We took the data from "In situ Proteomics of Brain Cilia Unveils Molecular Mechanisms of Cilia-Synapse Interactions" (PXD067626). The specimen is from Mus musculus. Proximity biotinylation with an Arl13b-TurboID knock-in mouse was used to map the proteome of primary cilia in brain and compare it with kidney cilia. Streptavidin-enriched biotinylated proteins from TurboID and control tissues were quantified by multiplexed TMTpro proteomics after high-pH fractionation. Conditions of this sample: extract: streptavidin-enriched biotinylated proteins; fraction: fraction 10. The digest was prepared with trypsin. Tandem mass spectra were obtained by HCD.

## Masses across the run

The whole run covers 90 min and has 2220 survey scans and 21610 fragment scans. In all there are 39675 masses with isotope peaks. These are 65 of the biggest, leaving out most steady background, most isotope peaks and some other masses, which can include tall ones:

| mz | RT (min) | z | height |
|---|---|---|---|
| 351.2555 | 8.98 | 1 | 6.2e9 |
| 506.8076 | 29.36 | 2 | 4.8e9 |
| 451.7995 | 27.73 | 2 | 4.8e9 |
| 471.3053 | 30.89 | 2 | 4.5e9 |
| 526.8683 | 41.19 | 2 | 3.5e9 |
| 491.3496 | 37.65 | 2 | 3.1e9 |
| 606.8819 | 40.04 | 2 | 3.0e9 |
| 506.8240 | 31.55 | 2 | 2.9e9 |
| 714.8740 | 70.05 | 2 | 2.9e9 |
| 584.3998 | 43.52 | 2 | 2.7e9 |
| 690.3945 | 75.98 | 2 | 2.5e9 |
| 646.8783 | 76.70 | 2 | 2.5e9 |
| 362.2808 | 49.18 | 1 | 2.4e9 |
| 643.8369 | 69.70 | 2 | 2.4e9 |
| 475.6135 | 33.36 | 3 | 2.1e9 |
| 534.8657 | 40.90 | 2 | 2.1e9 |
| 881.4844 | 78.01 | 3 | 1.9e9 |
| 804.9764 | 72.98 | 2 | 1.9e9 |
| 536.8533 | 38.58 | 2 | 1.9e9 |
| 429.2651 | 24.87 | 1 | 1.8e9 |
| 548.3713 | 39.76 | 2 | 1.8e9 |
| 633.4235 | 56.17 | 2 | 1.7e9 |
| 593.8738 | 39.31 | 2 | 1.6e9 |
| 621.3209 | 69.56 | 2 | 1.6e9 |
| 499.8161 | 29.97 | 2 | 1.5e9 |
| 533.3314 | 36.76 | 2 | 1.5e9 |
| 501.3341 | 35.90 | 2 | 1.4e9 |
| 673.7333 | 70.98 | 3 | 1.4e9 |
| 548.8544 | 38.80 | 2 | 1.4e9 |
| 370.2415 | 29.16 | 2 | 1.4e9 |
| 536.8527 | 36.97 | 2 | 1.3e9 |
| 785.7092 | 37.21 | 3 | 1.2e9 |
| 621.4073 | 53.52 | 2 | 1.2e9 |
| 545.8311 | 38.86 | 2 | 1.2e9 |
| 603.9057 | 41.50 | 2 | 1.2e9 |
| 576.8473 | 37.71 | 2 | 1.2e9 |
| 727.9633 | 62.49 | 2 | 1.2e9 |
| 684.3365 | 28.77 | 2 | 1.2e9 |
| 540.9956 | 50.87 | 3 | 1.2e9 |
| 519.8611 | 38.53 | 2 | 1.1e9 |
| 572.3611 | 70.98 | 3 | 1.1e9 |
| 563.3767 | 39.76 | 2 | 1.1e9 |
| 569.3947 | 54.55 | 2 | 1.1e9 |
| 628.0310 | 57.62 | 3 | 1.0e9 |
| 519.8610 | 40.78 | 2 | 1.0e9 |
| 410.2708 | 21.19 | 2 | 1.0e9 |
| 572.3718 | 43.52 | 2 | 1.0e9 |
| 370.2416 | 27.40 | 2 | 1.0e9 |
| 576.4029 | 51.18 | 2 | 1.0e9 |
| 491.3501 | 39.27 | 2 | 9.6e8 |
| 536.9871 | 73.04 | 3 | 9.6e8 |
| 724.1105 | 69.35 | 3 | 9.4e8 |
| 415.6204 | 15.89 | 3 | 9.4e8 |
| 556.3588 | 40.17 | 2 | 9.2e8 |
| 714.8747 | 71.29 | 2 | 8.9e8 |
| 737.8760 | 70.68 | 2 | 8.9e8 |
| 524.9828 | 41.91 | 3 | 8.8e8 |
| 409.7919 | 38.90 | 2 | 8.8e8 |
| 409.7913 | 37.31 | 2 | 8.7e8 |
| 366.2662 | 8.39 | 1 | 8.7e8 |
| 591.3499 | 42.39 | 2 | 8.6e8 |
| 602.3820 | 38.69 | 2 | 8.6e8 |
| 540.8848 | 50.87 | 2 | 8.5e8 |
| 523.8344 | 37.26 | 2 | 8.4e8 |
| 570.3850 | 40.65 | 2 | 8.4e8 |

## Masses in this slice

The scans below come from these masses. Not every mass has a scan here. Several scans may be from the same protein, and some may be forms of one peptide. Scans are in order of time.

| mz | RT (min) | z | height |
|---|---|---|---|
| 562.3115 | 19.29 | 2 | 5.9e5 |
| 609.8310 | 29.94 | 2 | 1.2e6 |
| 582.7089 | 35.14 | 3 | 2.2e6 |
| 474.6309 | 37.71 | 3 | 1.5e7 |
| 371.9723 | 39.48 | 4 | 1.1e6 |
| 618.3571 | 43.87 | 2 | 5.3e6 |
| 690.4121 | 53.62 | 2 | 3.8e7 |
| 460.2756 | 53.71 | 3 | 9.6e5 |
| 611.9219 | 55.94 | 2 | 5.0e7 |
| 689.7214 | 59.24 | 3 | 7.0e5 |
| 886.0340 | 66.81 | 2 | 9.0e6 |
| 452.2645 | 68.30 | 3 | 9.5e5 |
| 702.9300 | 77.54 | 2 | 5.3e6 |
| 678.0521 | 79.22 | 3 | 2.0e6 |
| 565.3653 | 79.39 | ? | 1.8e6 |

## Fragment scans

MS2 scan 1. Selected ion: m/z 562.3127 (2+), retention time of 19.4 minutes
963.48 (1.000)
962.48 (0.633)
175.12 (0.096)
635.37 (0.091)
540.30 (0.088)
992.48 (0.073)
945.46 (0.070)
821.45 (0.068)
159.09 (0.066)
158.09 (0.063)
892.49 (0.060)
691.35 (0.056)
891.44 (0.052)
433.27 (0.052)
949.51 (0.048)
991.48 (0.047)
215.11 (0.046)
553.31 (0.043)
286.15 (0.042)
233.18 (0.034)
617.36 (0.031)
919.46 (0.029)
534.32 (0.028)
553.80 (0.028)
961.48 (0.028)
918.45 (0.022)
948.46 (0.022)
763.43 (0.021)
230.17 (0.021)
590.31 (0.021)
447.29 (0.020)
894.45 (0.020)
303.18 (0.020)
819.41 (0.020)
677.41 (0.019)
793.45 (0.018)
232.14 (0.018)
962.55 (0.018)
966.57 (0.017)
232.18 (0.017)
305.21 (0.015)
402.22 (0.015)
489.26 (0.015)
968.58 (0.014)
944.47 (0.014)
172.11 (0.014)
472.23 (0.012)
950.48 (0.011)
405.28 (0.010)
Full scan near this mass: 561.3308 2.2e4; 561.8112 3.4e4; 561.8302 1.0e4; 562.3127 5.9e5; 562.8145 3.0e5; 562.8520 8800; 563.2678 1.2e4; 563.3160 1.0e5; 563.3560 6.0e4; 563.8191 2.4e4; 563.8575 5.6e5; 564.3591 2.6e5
Peaks accounted for: 175.12 [y1]; 232.14 [y2]; 303.18 [y3]; 489.26 [y4]; 590.31 [y5]; 691.35 [y6]; 433.27 [b1]; 534.32 [b2]; 635.37 [b3]; 821.45 [b4]; 892.49 [b5]; 949.51 [b6]; 158.09 [y1-NH3]; 215.11 [y2-NH3]; 286.15 [y3-NH3]; 472.23 [y4-NH3]; 617.36 [b3-H2O]; 405.28 [a1]; 793.45 [a4]; 553.31 [prec-H2O^2+]; 553.80 [prec-NH3^2+]; 159.09 [imm W]; 305.21 [tag ion]
Best candidate: [+304.2071]-QTTWAGR
Confidence in the match: 99%

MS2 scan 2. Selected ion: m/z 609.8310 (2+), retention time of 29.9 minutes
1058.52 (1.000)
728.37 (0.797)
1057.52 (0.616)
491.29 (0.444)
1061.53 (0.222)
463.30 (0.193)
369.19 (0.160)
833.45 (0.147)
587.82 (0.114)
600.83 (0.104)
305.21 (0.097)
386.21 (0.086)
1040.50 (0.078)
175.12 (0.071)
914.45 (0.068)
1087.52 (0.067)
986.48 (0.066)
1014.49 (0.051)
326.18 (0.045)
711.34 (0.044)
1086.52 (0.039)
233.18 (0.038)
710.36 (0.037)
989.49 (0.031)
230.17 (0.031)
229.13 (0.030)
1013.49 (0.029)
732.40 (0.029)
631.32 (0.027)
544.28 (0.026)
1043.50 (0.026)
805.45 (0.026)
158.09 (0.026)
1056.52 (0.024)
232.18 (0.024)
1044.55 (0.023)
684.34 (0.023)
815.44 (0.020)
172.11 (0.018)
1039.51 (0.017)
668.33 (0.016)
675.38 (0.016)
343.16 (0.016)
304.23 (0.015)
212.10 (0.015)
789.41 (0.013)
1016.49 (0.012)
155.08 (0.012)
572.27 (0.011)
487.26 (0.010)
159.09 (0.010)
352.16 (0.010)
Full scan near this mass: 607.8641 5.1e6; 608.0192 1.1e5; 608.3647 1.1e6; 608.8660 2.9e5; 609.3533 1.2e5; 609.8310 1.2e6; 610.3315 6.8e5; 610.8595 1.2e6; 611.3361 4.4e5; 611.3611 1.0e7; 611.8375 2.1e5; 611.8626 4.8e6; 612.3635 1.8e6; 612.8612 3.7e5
Peaks accounted for: 175.12 [y1]; 386.21 [y4]; 487.26 [y5]; 544.28 [y6]; 631.32 [y7]; 728.37 [y8]; 491.29 [b1]; 675.38 [b3]; 732.40 [b4]; 833.45 [b5]; 1044.55 [b8]; 158.09 [y1-NH3]; 369.19 [y4-NH3]; 710.36 [y8-H2O]; 711.34 [y8-NH3]; 815.44 [b5-H2O]; 463.30 [a1]; 805.45 [a5]; 600.83 [prec-H2O^2+]; 155.08 [int. PG]; 212.10 [int. PGG]; 343.16 [int. PSGT]; 159.09 [imm W]; 305.21 [tag ion]
Best candidate: [+304.2071]-WPSGTPGGR
Confidence in the match: 99%

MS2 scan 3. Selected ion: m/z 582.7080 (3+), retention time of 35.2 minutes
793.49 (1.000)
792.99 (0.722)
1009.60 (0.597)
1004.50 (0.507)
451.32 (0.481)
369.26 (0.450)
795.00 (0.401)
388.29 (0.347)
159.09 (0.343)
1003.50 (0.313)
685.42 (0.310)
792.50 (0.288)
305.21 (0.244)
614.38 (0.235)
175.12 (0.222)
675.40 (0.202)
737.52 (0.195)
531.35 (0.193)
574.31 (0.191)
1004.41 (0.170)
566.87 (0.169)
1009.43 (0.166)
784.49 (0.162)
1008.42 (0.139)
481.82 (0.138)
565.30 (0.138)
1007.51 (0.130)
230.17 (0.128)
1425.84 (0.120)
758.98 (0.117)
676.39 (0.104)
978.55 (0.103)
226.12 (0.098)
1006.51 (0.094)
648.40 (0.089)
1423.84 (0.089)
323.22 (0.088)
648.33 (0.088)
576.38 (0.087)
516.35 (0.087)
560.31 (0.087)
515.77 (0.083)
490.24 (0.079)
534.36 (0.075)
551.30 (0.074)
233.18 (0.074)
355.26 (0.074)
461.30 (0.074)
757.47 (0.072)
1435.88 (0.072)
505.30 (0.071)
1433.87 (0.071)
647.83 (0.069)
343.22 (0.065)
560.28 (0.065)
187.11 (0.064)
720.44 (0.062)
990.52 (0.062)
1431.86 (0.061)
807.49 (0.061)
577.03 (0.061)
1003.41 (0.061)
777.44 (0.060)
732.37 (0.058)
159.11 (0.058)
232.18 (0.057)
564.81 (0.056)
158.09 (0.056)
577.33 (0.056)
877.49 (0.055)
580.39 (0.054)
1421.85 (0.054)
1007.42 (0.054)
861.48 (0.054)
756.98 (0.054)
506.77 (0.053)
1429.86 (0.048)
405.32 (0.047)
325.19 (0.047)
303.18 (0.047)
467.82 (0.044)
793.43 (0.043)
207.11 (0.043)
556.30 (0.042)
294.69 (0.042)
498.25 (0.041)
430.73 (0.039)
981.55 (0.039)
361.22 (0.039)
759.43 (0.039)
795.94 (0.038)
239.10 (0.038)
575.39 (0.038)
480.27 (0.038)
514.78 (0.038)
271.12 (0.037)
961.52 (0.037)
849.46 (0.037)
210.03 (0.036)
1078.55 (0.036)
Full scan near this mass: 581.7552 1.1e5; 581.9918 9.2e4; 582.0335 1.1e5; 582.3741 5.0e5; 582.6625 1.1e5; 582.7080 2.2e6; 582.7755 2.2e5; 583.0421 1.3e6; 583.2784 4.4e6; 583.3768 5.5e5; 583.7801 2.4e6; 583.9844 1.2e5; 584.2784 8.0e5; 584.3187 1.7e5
Peaks accounted for: 451.32 [y1]; 614.38 [y2]; 685.42 [y3]; 784.49 [y4]; 1009.60 [y6]; 505.30 [y6^2+]; 737.52 [b1]; 369.26 [b1^2+]; 481.82 [b3^2+]; 531.35 [b4^2+]; 566.87 [b5^2+]; 648.40 [b6^2+]; 577.03 [prec-NH3^3+]; 325.19 [int. PQV]; 305.21 [tag ion]
Best candidate: [+304.2071]-K[+304.2071]PQVAYK[+304.2071]
Confidence in the match: 95%

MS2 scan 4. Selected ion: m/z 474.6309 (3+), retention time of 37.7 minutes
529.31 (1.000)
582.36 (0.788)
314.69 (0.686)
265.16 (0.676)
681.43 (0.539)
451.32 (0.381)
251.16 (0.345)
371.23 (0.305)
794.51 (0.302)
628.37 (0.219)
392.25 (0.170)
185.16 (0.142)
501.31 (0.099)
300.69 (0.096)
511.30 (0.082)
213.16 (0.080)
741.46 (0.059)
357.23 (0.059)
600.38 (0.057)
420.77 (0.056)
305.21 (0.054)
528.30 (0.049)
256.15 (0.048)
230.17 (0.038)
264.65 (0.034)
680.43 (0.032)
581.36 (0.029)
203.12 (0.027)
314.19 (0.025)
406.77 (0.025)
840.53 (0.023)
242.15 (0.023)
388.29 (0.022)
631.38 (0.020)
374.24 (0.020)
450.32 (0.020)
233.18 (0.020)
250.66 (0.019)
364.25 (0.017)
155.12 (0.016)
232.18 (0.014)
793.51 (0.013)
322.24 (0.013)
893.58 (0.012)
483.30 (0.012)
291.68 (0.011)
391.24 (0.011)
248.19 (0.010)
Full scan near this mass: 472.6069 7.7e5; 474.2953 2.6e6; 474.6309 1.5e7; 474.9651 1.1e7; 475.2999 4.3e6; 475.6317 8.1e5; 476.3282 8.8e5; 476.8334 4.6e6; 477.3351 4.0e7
Peaks accounted for: 451.32 [y1]; 582.36 [y2]; 291.68 [y2^2+]; 681.43 [y3]; 794.51 [y4]; 893.58 [y5]; 392.25 [b1]; 529.31 [b2]; 265.16 [b2^2+]; 628.37 [b3]; 314.69 [b3^2+]; 741.46 [b4]; 371.23 [b4^2+]; 840.53 [b5]; 420.77 [b5^2+]; 511.30 [b2-H2O]; 256.15 [b2-H2O^2+]; 364.25 [a1]; 501.31 [a2]; 600.38 [a3]; 185.16 [int. VL-CO]; 213.16 [int. VL]; 305.21 [tag ion]
Best candidate: [+304.2071]-SHVLVMK[+304.2071]
Confidence in the match: 99%

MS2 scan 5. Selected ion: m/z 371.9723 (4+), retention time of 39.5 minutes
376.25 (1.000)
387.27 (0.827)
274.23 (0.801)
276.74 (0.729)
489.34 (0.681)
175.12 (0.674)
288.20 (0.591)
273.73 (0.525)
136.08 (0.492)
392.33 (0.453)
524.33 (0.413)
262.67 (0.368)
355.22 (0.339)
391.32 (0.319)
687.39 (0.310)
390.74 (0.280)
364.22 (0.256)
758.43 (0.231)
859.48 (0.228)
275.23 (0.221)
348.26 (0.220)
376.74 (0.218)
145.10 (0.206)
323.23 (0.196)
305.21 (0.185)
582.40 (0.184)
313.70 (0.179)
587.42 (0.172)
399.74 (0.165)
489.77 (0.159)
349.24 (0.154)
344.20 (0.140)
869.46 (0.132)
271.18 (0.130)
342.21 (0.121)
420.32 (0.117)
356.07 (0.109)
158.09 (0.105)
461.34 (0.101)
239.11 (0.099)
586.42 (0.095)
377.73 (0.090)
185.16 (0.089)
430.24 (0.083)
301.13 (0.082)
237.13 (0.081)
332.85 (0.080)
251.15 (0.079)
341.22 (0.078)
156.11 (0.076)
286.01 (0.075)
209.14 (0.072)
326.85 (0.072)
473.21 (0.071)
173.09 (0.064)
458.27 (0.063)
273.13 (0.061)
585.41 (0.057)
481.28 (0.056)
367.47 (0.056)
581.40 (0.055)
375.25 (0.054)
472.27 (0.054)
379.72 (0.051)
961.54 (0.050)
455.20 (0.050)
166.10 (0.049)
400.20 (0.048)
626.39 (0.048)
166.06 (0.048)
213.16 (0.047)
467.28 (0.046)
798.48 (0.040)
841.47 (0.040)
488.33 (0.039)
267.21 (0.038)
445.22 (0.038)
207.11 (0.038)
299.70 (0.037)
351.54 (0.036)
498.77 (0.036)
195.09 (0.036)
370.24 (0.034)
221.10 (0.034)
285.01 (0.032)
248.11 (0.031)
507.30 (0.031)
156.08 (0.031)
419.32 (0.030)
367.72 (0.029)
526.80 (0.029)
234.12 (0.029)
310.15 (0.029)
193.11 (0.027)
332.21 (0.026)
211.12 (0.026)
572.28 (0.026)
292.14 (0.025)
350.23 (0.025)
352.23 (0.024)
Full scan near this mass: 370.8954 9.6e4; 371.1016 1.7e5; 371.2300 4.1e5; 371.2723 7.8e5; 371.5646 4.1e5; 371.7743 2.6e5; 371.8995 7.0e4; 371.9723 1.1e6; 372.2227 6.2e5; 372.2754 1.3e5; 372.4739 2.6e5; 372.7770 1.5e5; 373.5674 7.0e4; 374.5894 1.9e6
Peaks accounted for: 175.12 [y1]; 288.20 [y2]; 387.27 [y3]; 524.33 [y4]; 262.67 [y4^2+]; 687.39 [y5]; 344.20 [y5^2+]; 758.43 [y6]; 379.72 [y6^2+]; 859.48 [y7]; 430.24 [y7^2+]; 498.77 [y8^2+]; 332.85 [y8^3+]; 376.25 [b1]; 489.34 [b2]; 626.39 [b3]; 313.70 [b3^2+]; 364.22 [b4^2+]; 798.48 [b5]; 399.74 [b5^2+]; 961.54 [b6]; 481.28 [b6^2+]; 158.09 [y1-NH3]; 271.18 [y2-NH3]; 370.24 [y3-NH3]; 507.30 [y4-NH3]; 841.47 [y7-H2O]; 489.77 [y8-H2O^2+]; 355.22 [b4-H2O^2+]; 390.74 [b5-H2O^2+]; 472.27 [b6-H2O^2+]; 348.26 [a1]; 461.34 [a2]; 367.47 [prec-H2O^4+]; 145.10 [int. TA-CO]; 173.09 [int. TA]; 185.16 [int. VL-CO]; 209.14 [int. HV-CO]; 211.12 [int. HT-CO]; 213.16 [int. VL]; 221.10 [int. HT-H2O]; 237.13 [int. HV]; 239.11 [int. HT]; 251.15 [int. LH]; 273.13 [int. YH-CO]; 292.14 [int. HTA-H2O]; 301.13 [int. YH]; 310.15 [int. HTA]; 400.20 [int. YHV]; 473.21 [int. HTAY]; 136.08 [imm Y]; 305.21 [tag ion]; 367.72 [prec-H2O^4+ isotope]
Best candidate: [+304.2071]-ALHTAYHVLR
Confidence in the match: 99%

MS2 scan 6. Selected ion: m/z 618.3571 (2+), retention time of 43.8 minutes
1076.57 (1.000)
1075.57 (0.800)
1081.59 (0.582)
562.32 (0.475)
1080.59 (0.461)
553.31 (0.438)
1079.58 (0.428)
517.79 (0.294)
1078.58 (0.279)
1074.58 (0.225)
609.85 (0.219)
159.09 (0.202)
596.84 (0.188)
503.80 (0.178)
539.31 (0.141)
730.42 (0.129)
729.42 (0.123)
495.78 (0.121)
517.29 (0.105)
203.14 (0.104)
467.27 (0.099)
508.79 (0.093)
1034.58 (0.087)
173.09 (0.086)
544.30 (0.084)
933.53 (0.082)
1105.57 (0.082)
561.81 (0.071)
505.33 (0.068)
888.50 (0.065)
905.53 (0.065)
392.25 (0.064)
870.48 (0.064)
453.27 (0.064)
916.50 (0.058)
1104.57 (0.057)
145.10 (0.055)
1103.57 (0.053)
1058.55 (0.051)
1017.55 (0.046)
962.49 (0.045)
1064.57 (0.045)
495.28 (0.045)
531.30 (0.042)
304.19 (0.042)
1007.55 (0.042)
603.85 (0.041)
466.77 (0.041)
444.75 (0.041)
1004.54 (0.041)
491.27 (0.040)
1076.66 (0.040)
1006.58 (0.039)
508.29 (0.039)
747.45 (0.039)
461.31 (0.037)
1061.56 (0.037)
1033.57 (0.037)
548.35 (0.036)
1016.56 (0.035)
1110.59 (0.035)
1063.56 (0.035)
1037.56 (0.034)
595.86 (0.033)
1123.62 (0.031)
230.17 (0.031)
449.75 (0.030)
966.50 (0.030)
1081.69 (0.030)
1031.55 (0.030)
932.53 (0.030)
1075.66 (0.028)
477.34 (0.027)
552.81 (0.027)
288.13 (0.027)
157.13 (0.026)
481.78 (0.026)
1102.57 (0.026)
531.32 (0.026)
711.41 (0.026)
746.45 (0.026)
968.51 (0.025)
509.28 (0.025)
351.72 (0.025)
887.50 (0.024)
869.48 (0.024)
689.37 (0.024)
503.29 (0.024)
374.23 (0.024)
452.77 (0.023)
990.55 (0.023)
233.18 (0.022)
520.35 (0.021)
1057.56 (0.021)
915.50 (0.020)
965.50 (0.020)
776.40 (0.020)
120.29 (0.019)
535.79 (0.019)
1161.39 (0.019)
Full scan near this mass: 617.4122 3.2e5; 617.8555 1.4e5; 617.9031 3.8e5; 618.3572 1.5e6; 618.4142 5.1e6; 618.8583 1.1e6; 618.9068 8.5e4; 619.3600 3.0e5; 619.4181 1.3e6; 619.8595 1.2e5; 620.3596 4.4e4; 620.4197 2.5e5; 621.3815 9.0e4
Peaks accounted for: 203.14 [y2]; 304.19 [y3]; 461.31 [b1]; 548.35 [b2]; 746.45 [b4]; 932.53 [b5]; 466.77 [b5^2+]; 1033.57 [b6]; 517.29 [b6^2+]; 552.81 [b7^2+]; 531.32 [b2-NH3]; 729.42 [b4-NH3]; 915.50 [b5-NH3]; 508.29 [b6-H2O^2+]; 520.35 [a2]; 159.09 [imm W]
Best candidate: [+304.2071]-RSPTWTAL
Confidence in the match: 55%
Competing matches: another sequence or form - 45%

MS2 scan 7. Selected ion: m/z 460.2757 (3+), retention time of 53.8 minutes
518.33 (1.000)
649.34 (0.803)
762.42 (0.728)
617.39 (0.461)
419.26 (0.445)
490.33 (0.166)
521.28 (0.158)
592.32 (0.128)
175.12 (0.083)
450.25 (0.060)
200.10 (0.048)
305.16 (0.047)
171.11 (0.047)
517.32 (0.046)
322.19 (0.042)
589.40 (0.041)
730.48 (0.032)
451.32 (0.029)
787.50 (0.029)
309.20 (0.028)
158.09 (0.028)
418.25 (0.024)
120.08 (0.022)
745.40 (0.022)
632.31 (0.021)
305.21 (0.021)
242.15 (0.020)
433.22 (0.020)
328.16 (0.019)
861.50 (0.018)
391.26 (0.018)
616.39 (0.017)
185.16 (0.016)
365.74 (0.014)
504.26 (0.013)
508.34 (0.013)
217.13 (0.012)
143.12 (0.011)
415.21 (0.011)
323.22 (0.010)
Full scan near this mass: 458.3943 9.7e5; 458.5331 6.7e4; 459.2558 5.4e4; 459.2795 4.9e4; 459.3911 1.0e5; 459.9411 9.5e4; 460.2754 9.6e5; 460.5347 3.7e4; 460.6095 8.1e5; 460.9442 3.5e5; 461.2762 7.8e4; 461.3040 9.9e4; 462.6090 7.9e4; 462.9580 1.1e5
Peaks accounted for: 175.12 [y1]; 322.19 [y2]; 450.25 [y3]; 521.28 [y4]; 592.32 [y5]; 649.34 [y6]; 762.42 [y7]; 861.50 [y8]; 419.26 [b1]; 518.33 [b2]; 617.39 [b3]; 730.48 [b4]; 787.50 [b5]; 158.09 [y1-NH3]; 305.16 [y2-NH3]; 433.22 [y3-NH3]; 504.26 [y4-NH3]; 632.31 [y6-NH3]; 745.40 [y7-NH3]; 391.26 [a1]; 490.33 [a2]; 589.40 [a3]; 143.12 [int. LG-CO]; 171.11 [int. LG]; 200.10 [int. AQ]; 242.15 [int. LGA]; 328.16 [int. GAAQ]; 120.08 [imm F]; 305.21 [tag ion]
Best candidate: [+304.2071]-NVVLGAAQFR
Confidence in the match: 99%

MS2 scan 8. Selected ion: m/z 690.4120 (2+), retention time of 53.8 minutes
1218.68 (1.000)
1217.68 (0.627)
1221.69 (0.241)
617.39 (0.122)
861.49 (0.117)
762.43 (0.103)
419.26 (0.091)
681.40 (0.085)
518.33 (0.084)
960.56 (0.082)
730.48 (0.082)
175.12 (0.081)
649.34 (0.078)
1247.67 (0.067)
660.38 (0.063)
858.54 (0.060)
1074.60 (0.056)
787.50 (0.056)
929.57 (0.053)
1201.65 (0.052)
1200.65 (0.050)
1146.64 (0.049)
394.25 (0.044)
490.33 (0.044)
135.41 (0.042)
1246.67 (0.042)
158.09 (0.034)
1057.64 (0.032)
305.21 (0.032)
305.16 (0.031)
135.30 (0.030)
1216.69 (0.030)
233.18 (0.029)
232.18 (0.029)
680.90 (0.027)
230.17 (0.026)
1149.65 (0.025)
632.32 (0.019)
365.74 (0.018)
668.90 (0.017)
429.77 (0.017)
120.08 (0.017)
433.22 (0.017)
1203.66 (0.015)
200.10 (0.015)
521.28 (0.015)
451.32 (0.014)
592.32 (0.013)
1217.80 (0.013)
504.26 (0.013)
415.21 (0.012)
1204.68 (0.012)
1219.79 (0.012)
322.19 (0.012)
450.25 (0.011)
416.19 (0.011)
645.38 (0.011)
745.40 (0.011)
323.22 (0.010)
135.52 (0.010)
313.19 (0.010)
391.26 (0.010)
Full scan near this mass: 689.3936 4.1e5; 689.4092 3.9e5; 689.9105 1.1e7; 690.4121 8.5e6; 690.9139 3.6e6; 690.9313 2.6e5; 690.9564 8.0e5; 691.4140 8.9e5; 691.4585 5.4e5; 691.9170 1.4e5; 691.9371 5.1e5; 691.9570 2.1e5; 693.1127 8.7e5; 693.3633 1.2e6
Peaks accounted for: 175.12 [y1]; 322.19 [y2]; 450.25 [y3]; 521.28 [y4]; 592.32 [y5]; 649.34 [y6]; 762.43 [y7]; 861.49 [y8]; 960.56 [y9]; 419.26 [b1]; 518.33 [b2]; 617.39 [b3]; 730.48 [b4]; 787.50 [b5]; 858.54 [b6]; 929.57 [b7]; 158.09 [y1-NH3]; 305.16 [y2-NH3]; 433.22 [y3-NH3]; 504.26 [y4-NH3]; 632.32 [y6-NH3]; 745.40 [y7-NH3]; 391.26 [a1]; 490.33 [a2]; 680.90 [prec-H2O^2+]; 681.40 [prec-NH3^2+]; 200.10 [int. GAA]; 313.19 [int. LGAA]; 120.08 [imm F]; 305.21 [tag ion]
Best candidate: [+304.2071]-NVVLGAAQFR isolated at M+1
Confidence in the match: 99%

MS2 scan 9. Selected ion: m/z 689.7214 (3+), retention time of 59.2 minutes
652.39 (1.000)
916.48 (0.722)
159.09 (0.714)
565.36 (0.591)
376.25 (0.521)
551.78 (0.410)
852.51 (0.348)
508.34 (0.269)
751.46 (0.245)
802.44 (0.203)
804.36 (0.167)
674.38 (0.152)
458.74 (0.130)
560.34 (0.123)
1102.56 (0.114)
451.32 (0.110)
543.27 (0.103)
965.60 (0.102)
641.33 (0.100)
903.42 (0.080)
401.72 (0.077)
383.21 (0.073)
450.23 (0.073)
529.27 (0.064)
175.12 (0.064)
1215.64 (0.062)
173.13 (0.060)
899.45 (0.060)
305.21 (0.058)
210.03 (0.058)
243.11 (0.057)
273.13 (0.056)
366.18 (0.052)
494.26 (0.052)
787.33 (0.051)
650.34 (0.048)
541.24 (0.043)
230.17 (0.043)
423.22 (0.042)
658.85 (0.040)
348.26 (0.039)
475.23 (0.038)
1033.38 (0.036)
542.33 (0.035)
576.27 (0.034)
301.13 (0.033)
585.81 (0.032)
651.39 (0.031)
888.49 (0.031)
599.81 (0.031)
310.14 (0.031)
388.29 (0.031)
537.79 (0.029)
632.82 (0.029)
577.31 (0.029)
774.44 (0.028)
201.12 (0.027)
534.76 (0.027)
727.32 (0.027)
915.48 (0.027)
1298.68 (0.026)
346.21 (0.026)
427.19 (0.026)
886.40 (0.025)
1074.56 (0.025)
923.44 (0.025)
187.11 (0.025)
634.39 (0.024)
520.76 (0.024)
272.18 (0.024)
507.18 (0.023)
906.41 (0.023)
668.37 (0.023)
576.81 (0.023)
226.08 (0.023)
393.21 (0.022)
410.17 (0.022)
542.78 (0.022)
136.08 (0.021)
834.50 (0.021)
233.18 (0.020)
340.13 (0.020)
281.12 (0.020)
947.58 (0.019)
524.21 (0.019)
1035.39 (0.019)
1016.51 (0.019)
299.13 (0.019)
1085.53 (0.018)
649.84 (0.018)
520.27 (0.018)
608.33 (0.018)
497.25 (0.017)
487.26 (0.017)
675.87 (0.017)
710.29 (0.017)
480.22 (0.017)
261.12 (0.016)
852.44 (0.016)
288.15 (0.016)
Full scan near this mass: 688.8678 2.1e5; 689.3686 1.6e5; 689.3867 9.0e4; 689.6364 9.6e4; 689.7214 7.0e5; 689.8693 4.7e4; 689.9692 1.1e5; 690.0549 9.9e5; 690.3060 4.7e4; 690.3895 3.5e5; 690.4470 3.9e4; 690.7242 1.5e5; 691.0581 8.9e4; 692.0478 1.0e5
Peaks accounted for: 451.32 [y1]; 508.34 [y2]; 565.36 [y3]; 652.39 [y4]; 751.46 [y5]; 852.51 [y6]; 965.60 [y7]; 376.25 [b1]; 560.34 [b3]; 674.38 [b4]; 802.44 [b5]; 916.48 [b6]; 1102.56 [b7]; 1215.64 [b8]; 634.39 [y4-H2O]; 834.50 [y6-H2O]; 947.58 [y7-H2O]; 542.33 [b3-H2O]; 899.45 [b6-NH3]; 1085.53 [b7-NH3]; 1298.68 [b9-H2O]; 348.26 [a1]; 774.44 [a5]; 888.49 [a6]; 1074.56 [a7]; 173.13 [int. TV-CO]; 187.11 [int. VS]; 201.12 [int. TV]; 243.11 [int. NQ]; 273.13 [int. NW-CO]; 281.12 [int. PSN-H2O]; 288.15 [int. TVS]; 299.13 [int. PSN]; 301.13 [int. NW]; 427.19 [int. PSNQ]; 541.24 [int. PSNQN]; 727.32 [int. PSNQNW]; 159.09 [imm W]; 305.21 [tag ion]
Best candidate: [+304.2071]-APSNQNWLTVSGGK[+304.2071]
Confidence in the match: 99%

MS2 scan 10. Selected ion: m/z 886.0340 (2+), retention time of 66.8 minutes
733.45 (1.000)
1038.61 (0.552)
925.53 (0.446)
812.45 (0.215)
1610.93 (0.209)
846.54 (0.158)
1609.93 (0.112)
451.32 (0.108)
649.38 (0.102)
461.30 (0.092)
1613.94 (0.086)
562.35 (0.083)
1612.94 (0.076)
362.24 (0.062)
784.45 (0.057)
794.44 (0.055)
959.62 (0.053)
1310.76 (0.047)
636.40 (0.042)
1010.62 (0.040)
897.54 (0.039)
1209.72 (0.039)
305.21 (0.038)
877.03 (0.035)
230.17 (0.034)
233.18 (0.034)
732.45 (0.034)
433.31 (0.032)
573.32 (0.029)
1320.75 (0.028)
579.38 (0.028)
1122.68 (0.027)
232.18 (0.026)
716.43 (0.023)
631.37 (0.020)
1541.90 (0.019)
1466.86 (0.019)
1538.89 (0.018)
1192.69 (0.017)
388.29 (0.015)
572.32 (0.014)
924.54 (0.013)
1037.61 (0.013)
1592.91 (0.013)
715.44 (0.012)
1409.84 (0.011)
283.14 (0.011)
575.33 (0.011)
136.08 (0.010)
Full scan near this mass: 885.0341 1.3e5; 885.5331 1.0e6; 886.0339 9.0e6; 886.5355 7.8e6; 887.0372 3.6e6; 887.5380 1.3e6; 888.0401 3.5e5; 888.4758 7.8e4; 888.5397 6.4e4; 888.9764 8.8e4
Peaks accounted for: 451.32 [y1]; 579.38 [y2]; 636.40 [y3]; 733.45 [y4]; 846.54 [y5]; 959.62 [y6]; 1122.68 [y7]; 1209.72 [y8]; 1310.76 [y9]; 1409.84 [y10]; 362.24 [b1]; 461.30 [b2]; 562.35 [b3]; 649.38 [b4]; 812.45 [b5]; 925.53 [b6]; 1038.61 [b7]; 1192.69 [b9]; 1320.75 [b10]; 715.44 [y4-H2O]; 716.43 [y4-NH3]; 631.37 [b4-H2O]; 794.44 [b5-H2O]; 433.31 [a2]; 784.45 [a5]; 897.54 [a6]; 1010.62 [a7]; 877.03 [prec-H2O^2+]; 283.14 [int. PGQ]; 136.08 [imm Y]; 305.21 [tag ion]
Best candidate: [+304.2071]-GVTSYLLPGQK[+304.2071]
Confidence in the match: 99%

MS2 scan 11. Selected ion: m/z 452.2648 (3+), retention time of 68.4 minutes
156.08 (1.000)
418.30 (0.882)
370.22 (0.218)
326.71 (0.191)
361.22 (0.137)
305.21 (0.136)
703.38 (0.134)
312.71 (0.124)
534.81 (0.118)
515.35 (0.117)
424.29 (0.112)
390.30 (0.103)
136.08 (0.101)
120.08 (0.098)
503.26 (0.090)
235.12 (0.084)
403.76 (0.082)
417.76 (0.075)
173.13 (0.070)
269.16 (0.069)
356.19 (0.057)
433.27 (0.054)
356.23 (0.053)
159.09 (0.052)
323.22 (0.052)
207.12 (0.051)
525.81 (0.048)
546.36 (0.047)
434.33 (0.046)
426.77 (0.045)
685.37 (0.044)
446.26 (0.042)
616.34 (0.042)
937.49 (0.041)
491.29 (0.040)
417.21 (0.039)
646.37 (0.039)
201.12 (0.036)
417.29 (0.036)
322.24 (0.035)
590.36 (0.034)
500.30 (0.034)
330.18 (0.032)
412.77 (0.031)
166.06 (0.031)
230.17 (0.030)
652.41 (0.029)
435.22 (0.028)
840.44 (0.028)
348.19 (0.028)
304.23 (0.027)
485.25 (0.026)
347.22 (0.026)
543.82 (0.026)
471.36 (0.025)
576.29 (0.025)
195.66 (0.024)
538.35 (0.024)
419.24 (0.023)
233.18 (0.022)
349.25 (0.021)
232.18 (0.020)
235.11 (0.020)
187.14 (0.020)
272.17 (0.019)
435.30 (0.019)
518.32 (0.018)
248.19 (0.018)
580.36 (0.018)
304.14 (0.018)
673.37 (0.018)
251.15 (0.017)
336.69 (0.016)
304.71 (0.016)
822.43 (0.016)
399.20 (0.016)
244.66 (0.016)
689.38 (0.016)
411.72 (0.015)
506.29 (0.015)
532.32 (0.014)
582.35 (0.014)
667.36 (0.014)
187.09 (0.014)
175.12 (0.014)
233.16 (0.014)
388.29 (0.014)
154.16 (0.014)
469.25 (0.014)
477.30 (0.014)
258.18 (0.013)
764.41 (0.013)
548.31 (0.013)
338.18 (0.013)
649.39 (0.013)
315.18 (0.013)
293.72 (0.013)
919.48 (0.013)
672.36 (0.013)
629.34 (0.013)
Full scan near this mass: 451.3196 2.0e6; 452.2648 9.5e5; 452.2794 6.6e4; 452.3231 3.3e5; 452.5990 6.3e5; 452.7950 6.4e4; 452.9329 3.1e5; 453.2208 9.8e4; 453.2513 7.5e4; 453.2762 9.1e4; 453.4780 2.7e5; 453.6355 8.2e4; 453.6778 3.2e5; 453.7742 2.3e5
Peaks accounted for: 156.08 [y1]; 269.16 [y2]; 356.19 [y3]; 503.26 [y4]; 616.34 [y5]; 703.38 [y6]; 840.44 [y7]; 937.49 [y8]; 469.25 [y8^2+]; 418.30 [b1]; 515.35 [b2]; 652.41 [b3]; 326.71 [b3^2+]; 370.22 [b4^2+]; 426.77 [b5^2+]; 500.30 [b6^2+]; 543.82 [b7^2+]; 251.15 [y2-H2O]; 338.18 [y3-H2O]; 485.25 [y4-H2O]; 685.37 [y6-H2O]; 822.43 [y7-H2O]; 411.72 [y7-H2O^2+]; 919.48 [y8-H2O]; 361.22 [b4-H2O^2+]; 417.76 [b5-H2O^2+]; 491.29 [b6-H2O^2+]; 534.81 [b7-H2O^2+]; 390.30 [a1]; 446.26 [prec-H2O^3+]; 173.13 [int. SI-CO]; 201.12 [int. SI]; 207.12 [int. PH-CO]; 235.11 [int. FS]; 235.12 [int. PH]; 330.18 [int. SIF-H2O]; 348.19 [int. SIF]; 435.22 [int. SIFS]; 120.08 [imm F]; 305.21 [tag ion]
Best candidate: [+304.2071]-IPHSIFSLH
Confidence in the match: 99%

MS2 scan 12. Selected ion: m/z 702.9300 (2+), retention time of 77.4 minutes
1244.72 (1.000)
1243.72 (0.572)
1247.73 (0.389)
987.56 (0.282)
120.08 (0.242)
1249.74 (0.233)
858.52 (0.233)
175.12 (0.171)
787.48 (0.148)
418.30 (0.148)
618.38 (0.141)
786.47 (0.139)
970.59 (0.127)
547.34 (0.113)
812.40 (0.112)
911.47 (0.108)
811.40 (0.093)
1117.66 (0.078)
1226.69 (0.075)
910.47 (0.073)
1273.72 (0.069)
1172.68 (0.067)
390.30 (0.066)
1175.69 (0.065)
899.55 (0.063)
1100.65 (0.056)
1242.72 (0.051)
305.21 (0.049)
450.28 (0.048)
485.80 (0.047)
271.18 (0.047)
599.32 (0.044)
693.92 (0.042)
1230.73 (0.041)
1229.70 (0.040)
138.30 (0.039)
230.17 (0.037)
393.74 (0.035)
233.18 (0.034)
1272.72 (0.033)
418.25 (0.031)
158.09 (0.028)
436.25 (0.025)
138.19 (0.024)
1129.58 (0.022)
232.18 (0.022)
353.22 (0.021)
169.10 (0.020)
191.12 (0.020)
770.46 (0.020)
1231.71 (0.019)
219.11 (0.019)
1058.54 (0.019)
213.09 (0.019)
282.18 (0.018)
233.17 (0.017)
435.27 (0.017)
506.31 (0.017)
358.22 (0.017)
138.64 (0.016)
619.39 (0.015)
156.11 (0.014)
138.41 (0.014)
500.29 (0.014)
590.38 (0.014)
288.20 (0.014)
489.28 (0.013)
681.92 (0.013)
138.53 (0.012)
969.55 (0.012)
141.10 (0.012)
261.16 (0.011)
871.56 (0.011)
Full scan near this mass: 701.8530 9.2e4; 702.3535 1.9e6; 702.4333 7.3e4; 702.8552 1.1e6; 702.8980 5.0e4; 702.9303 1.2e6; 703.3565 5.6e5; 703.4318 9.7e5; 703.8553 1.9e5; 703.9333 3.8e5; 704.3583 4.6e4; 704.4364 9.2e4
Peaks accounted for: 175.12 [y1]; 288.20 [y2]; 435.27 [y3]; 506.31 [y4]; 619.39 [y5]; 787.48 [y7]; 858.52 [y8]; 987.56 [y9]; 418.30 [b1]; 547.34 [b2]; 618.38 [b3]; 786.47 [b5]; 899.55 [b6]; 970.59 [b7]; 1117.66 [b8]; 1230.73 [b9]; 158.09 [y1-NH3]; 271.18 [y2-NH3]; 418.25 [y3-NH3]; 489.28 [y4-NH3]; 770.46 [y7-NH3]; 969.55 [y9-H2O]; 390.30 [a1]; 590.38 [a3]; 871.56 [a6]; 693.92 [prec-H2O^2+]; 282.18 [int. PAL]; 353.22 [int. APAL]; 500.29 [int. PALAF]; 120.08 [imm F]; 305.21 [tag ion]
Best candidate: [+304.2071]-IEAPALAFLR
Confidence in the match: 99%

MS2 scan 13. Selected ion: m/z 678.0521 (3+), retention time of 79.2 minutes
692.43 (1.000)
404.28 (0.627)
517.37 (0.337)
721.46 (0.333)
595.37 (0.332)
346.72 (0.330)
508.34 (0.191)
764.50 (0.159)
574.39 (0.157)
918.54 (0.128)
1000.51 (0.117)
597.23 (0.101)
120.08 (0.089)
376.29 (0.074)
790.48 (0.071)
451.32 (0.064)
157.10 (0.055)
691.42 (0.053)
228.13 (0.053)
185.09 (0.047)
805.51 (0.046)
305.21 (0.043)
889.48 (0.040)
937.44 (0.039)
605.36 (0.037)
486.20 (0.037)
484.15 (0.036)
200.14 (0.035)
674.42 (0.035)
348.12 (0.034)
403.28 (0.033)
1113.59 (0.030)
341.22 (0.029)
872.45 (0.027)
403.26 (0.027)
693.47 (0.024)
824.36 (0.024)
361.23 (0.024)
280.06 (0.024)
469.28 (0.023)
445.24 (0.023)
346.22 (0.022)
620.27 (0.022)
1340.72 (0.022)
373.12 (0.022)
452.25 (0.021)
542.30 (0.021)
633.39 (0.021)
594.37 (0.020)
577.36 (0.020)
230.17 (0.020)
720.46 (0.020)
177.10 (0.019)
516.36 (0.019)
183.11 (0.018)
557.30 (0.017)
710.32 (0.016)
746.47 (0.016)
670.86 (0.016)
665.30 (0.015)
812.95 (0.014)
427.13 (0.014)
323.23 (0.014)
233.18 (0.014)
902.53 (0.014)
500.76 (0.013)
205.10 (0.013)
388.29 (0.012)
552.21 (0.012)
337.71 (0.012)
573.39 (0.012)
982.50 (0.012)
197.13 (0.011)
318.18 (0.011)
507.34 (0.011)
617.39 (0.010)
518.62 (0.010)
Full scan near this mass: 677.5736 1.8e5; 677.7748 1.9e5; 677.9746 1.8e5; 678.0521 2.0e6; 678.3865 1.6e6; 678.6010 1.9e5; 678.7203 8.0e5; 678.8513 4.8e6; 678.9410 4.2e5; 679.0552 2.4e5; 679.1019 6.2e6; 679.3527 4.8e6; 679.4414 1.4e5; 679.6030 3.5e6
Peaks accounted for: 451.32 [y1]; 508.34 [y2]; 595.37 [y3]; 692.43 [y4]; 346.72 [y4^2+]; 805.51 [y5]; 403.26 [y5^2+]; 404.28 [b1]; 517.37 [b2]; 574.39 [b3]; 721.46 [b4]; 872.45 [b5]; 1000.51 [b6]; 1113.59 [b7]; 1340.72 [b9]; 577.36 [y3-H2O]; 674.42 [y4-H2O]; 337.71 [y4-H2O^2+]; 902.53 [y6-NH3]; 982.50 [b6-H2O]; 376.29 [a1]; 157.10 [int. PS-CO]; 177.10 [int. GF-CO]; 185.09 [int. PS]; 200.14 [int. LN-CO]; 205.10 [int. GF]; 228.13 [int. LN]; 280.06 [int. C[+47.9847]Q]; 318.18 [int. LGF]; 341.22 [int. LNL]; 427.13 [int. FC[+47.9847]Q]; 469.28 [int. QLNL]; 484.15 [int. GFC[+47.9847]Q]; 120.08 [imm F]; 305.21 [tag ion]
Best candidate: [+304.2071]-VLGFC[+47.9847]QLNLPSGK[+304.2071]
Confidence in the match: 90%

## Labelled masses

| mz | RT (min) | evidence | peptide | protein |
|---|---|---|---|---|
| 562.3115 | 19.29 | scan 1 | [+304.2071]-QTTWAGR | Dennd4b |
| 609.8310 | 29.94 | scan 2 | [+304.2071]-WPSGTPGGR | Dennd4b |
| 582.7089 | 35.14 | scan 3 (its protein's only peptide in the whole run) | [+304.2071]-K[+304.2071]PQVAYK[+304.2071] | Plekha2 (rests on one peptide) |
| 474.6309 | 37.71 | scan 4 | [+304.2071]-SHVLVMK[+304.2071] | Atp1a2 |
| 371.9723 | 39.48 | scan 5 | [+304.2071]-ALHTAYHVLR | Dennd4b |
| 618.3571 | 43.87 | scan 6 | [+304.2071]-RSPTWTAL (uncertain) | Atp1a2, if the peptide is right |
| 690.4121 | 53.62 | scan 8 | [+304.2071]-NVVLGAAQFR isolated at M+1 | Dennd4b |
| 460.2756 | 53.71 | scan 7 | [+304.2071]-NVVLGAAQFR | Dennd4b |
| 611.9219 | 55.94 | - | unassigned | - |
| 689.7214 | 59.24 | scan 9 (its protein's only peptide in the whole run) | [+304.2071]-APSNQNWLTVSGGK[+304.2071] | Reln (rests on one peptide) |
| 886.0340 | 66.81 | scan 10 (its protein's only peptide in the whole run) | [+304.2071]-GVTSYLLPGQK[+304.2071] | Fam120b (rests on one peptide) |
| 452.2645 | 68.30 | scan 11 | [+304.2071]-IPHSIFSLH | Lrrc8a |
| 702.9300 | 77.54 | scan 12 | [+304.2071]-IEAPALAFLR | Lrrc8a |
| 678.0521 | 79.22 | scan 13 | [+304.2071]-VLGFC[+47.9847]QLNLPSGK[+304.2071] | Atp1a2 |
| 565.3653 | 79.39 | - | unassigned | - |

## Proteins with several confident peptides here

- Scans 1, 2, 5, 7 and 8: 4 peptides of DENN domain-containing protein 4B (Dennd4b, Q3U1Y4). These scans cover residues 792-801, 863-871, 879-888 and 938-944 of its 1499 residues.
- Scans 4 and 13: 2 peptides of Sodium/potassium-transporting ATPase subunit alpha-2 (Atp1a2, Q6PIE5). These scans cover residues 499-505 and 549-561 of its 1020 residues. Scan 6 may belong here too.
- Scans 11 and 12: 2 peptides of Volume-regulated anion channel subunit LRRC8A (Lrrc8a, Q80WG5). These scans cover residues 483-492 and 606-614 of its 810 residues.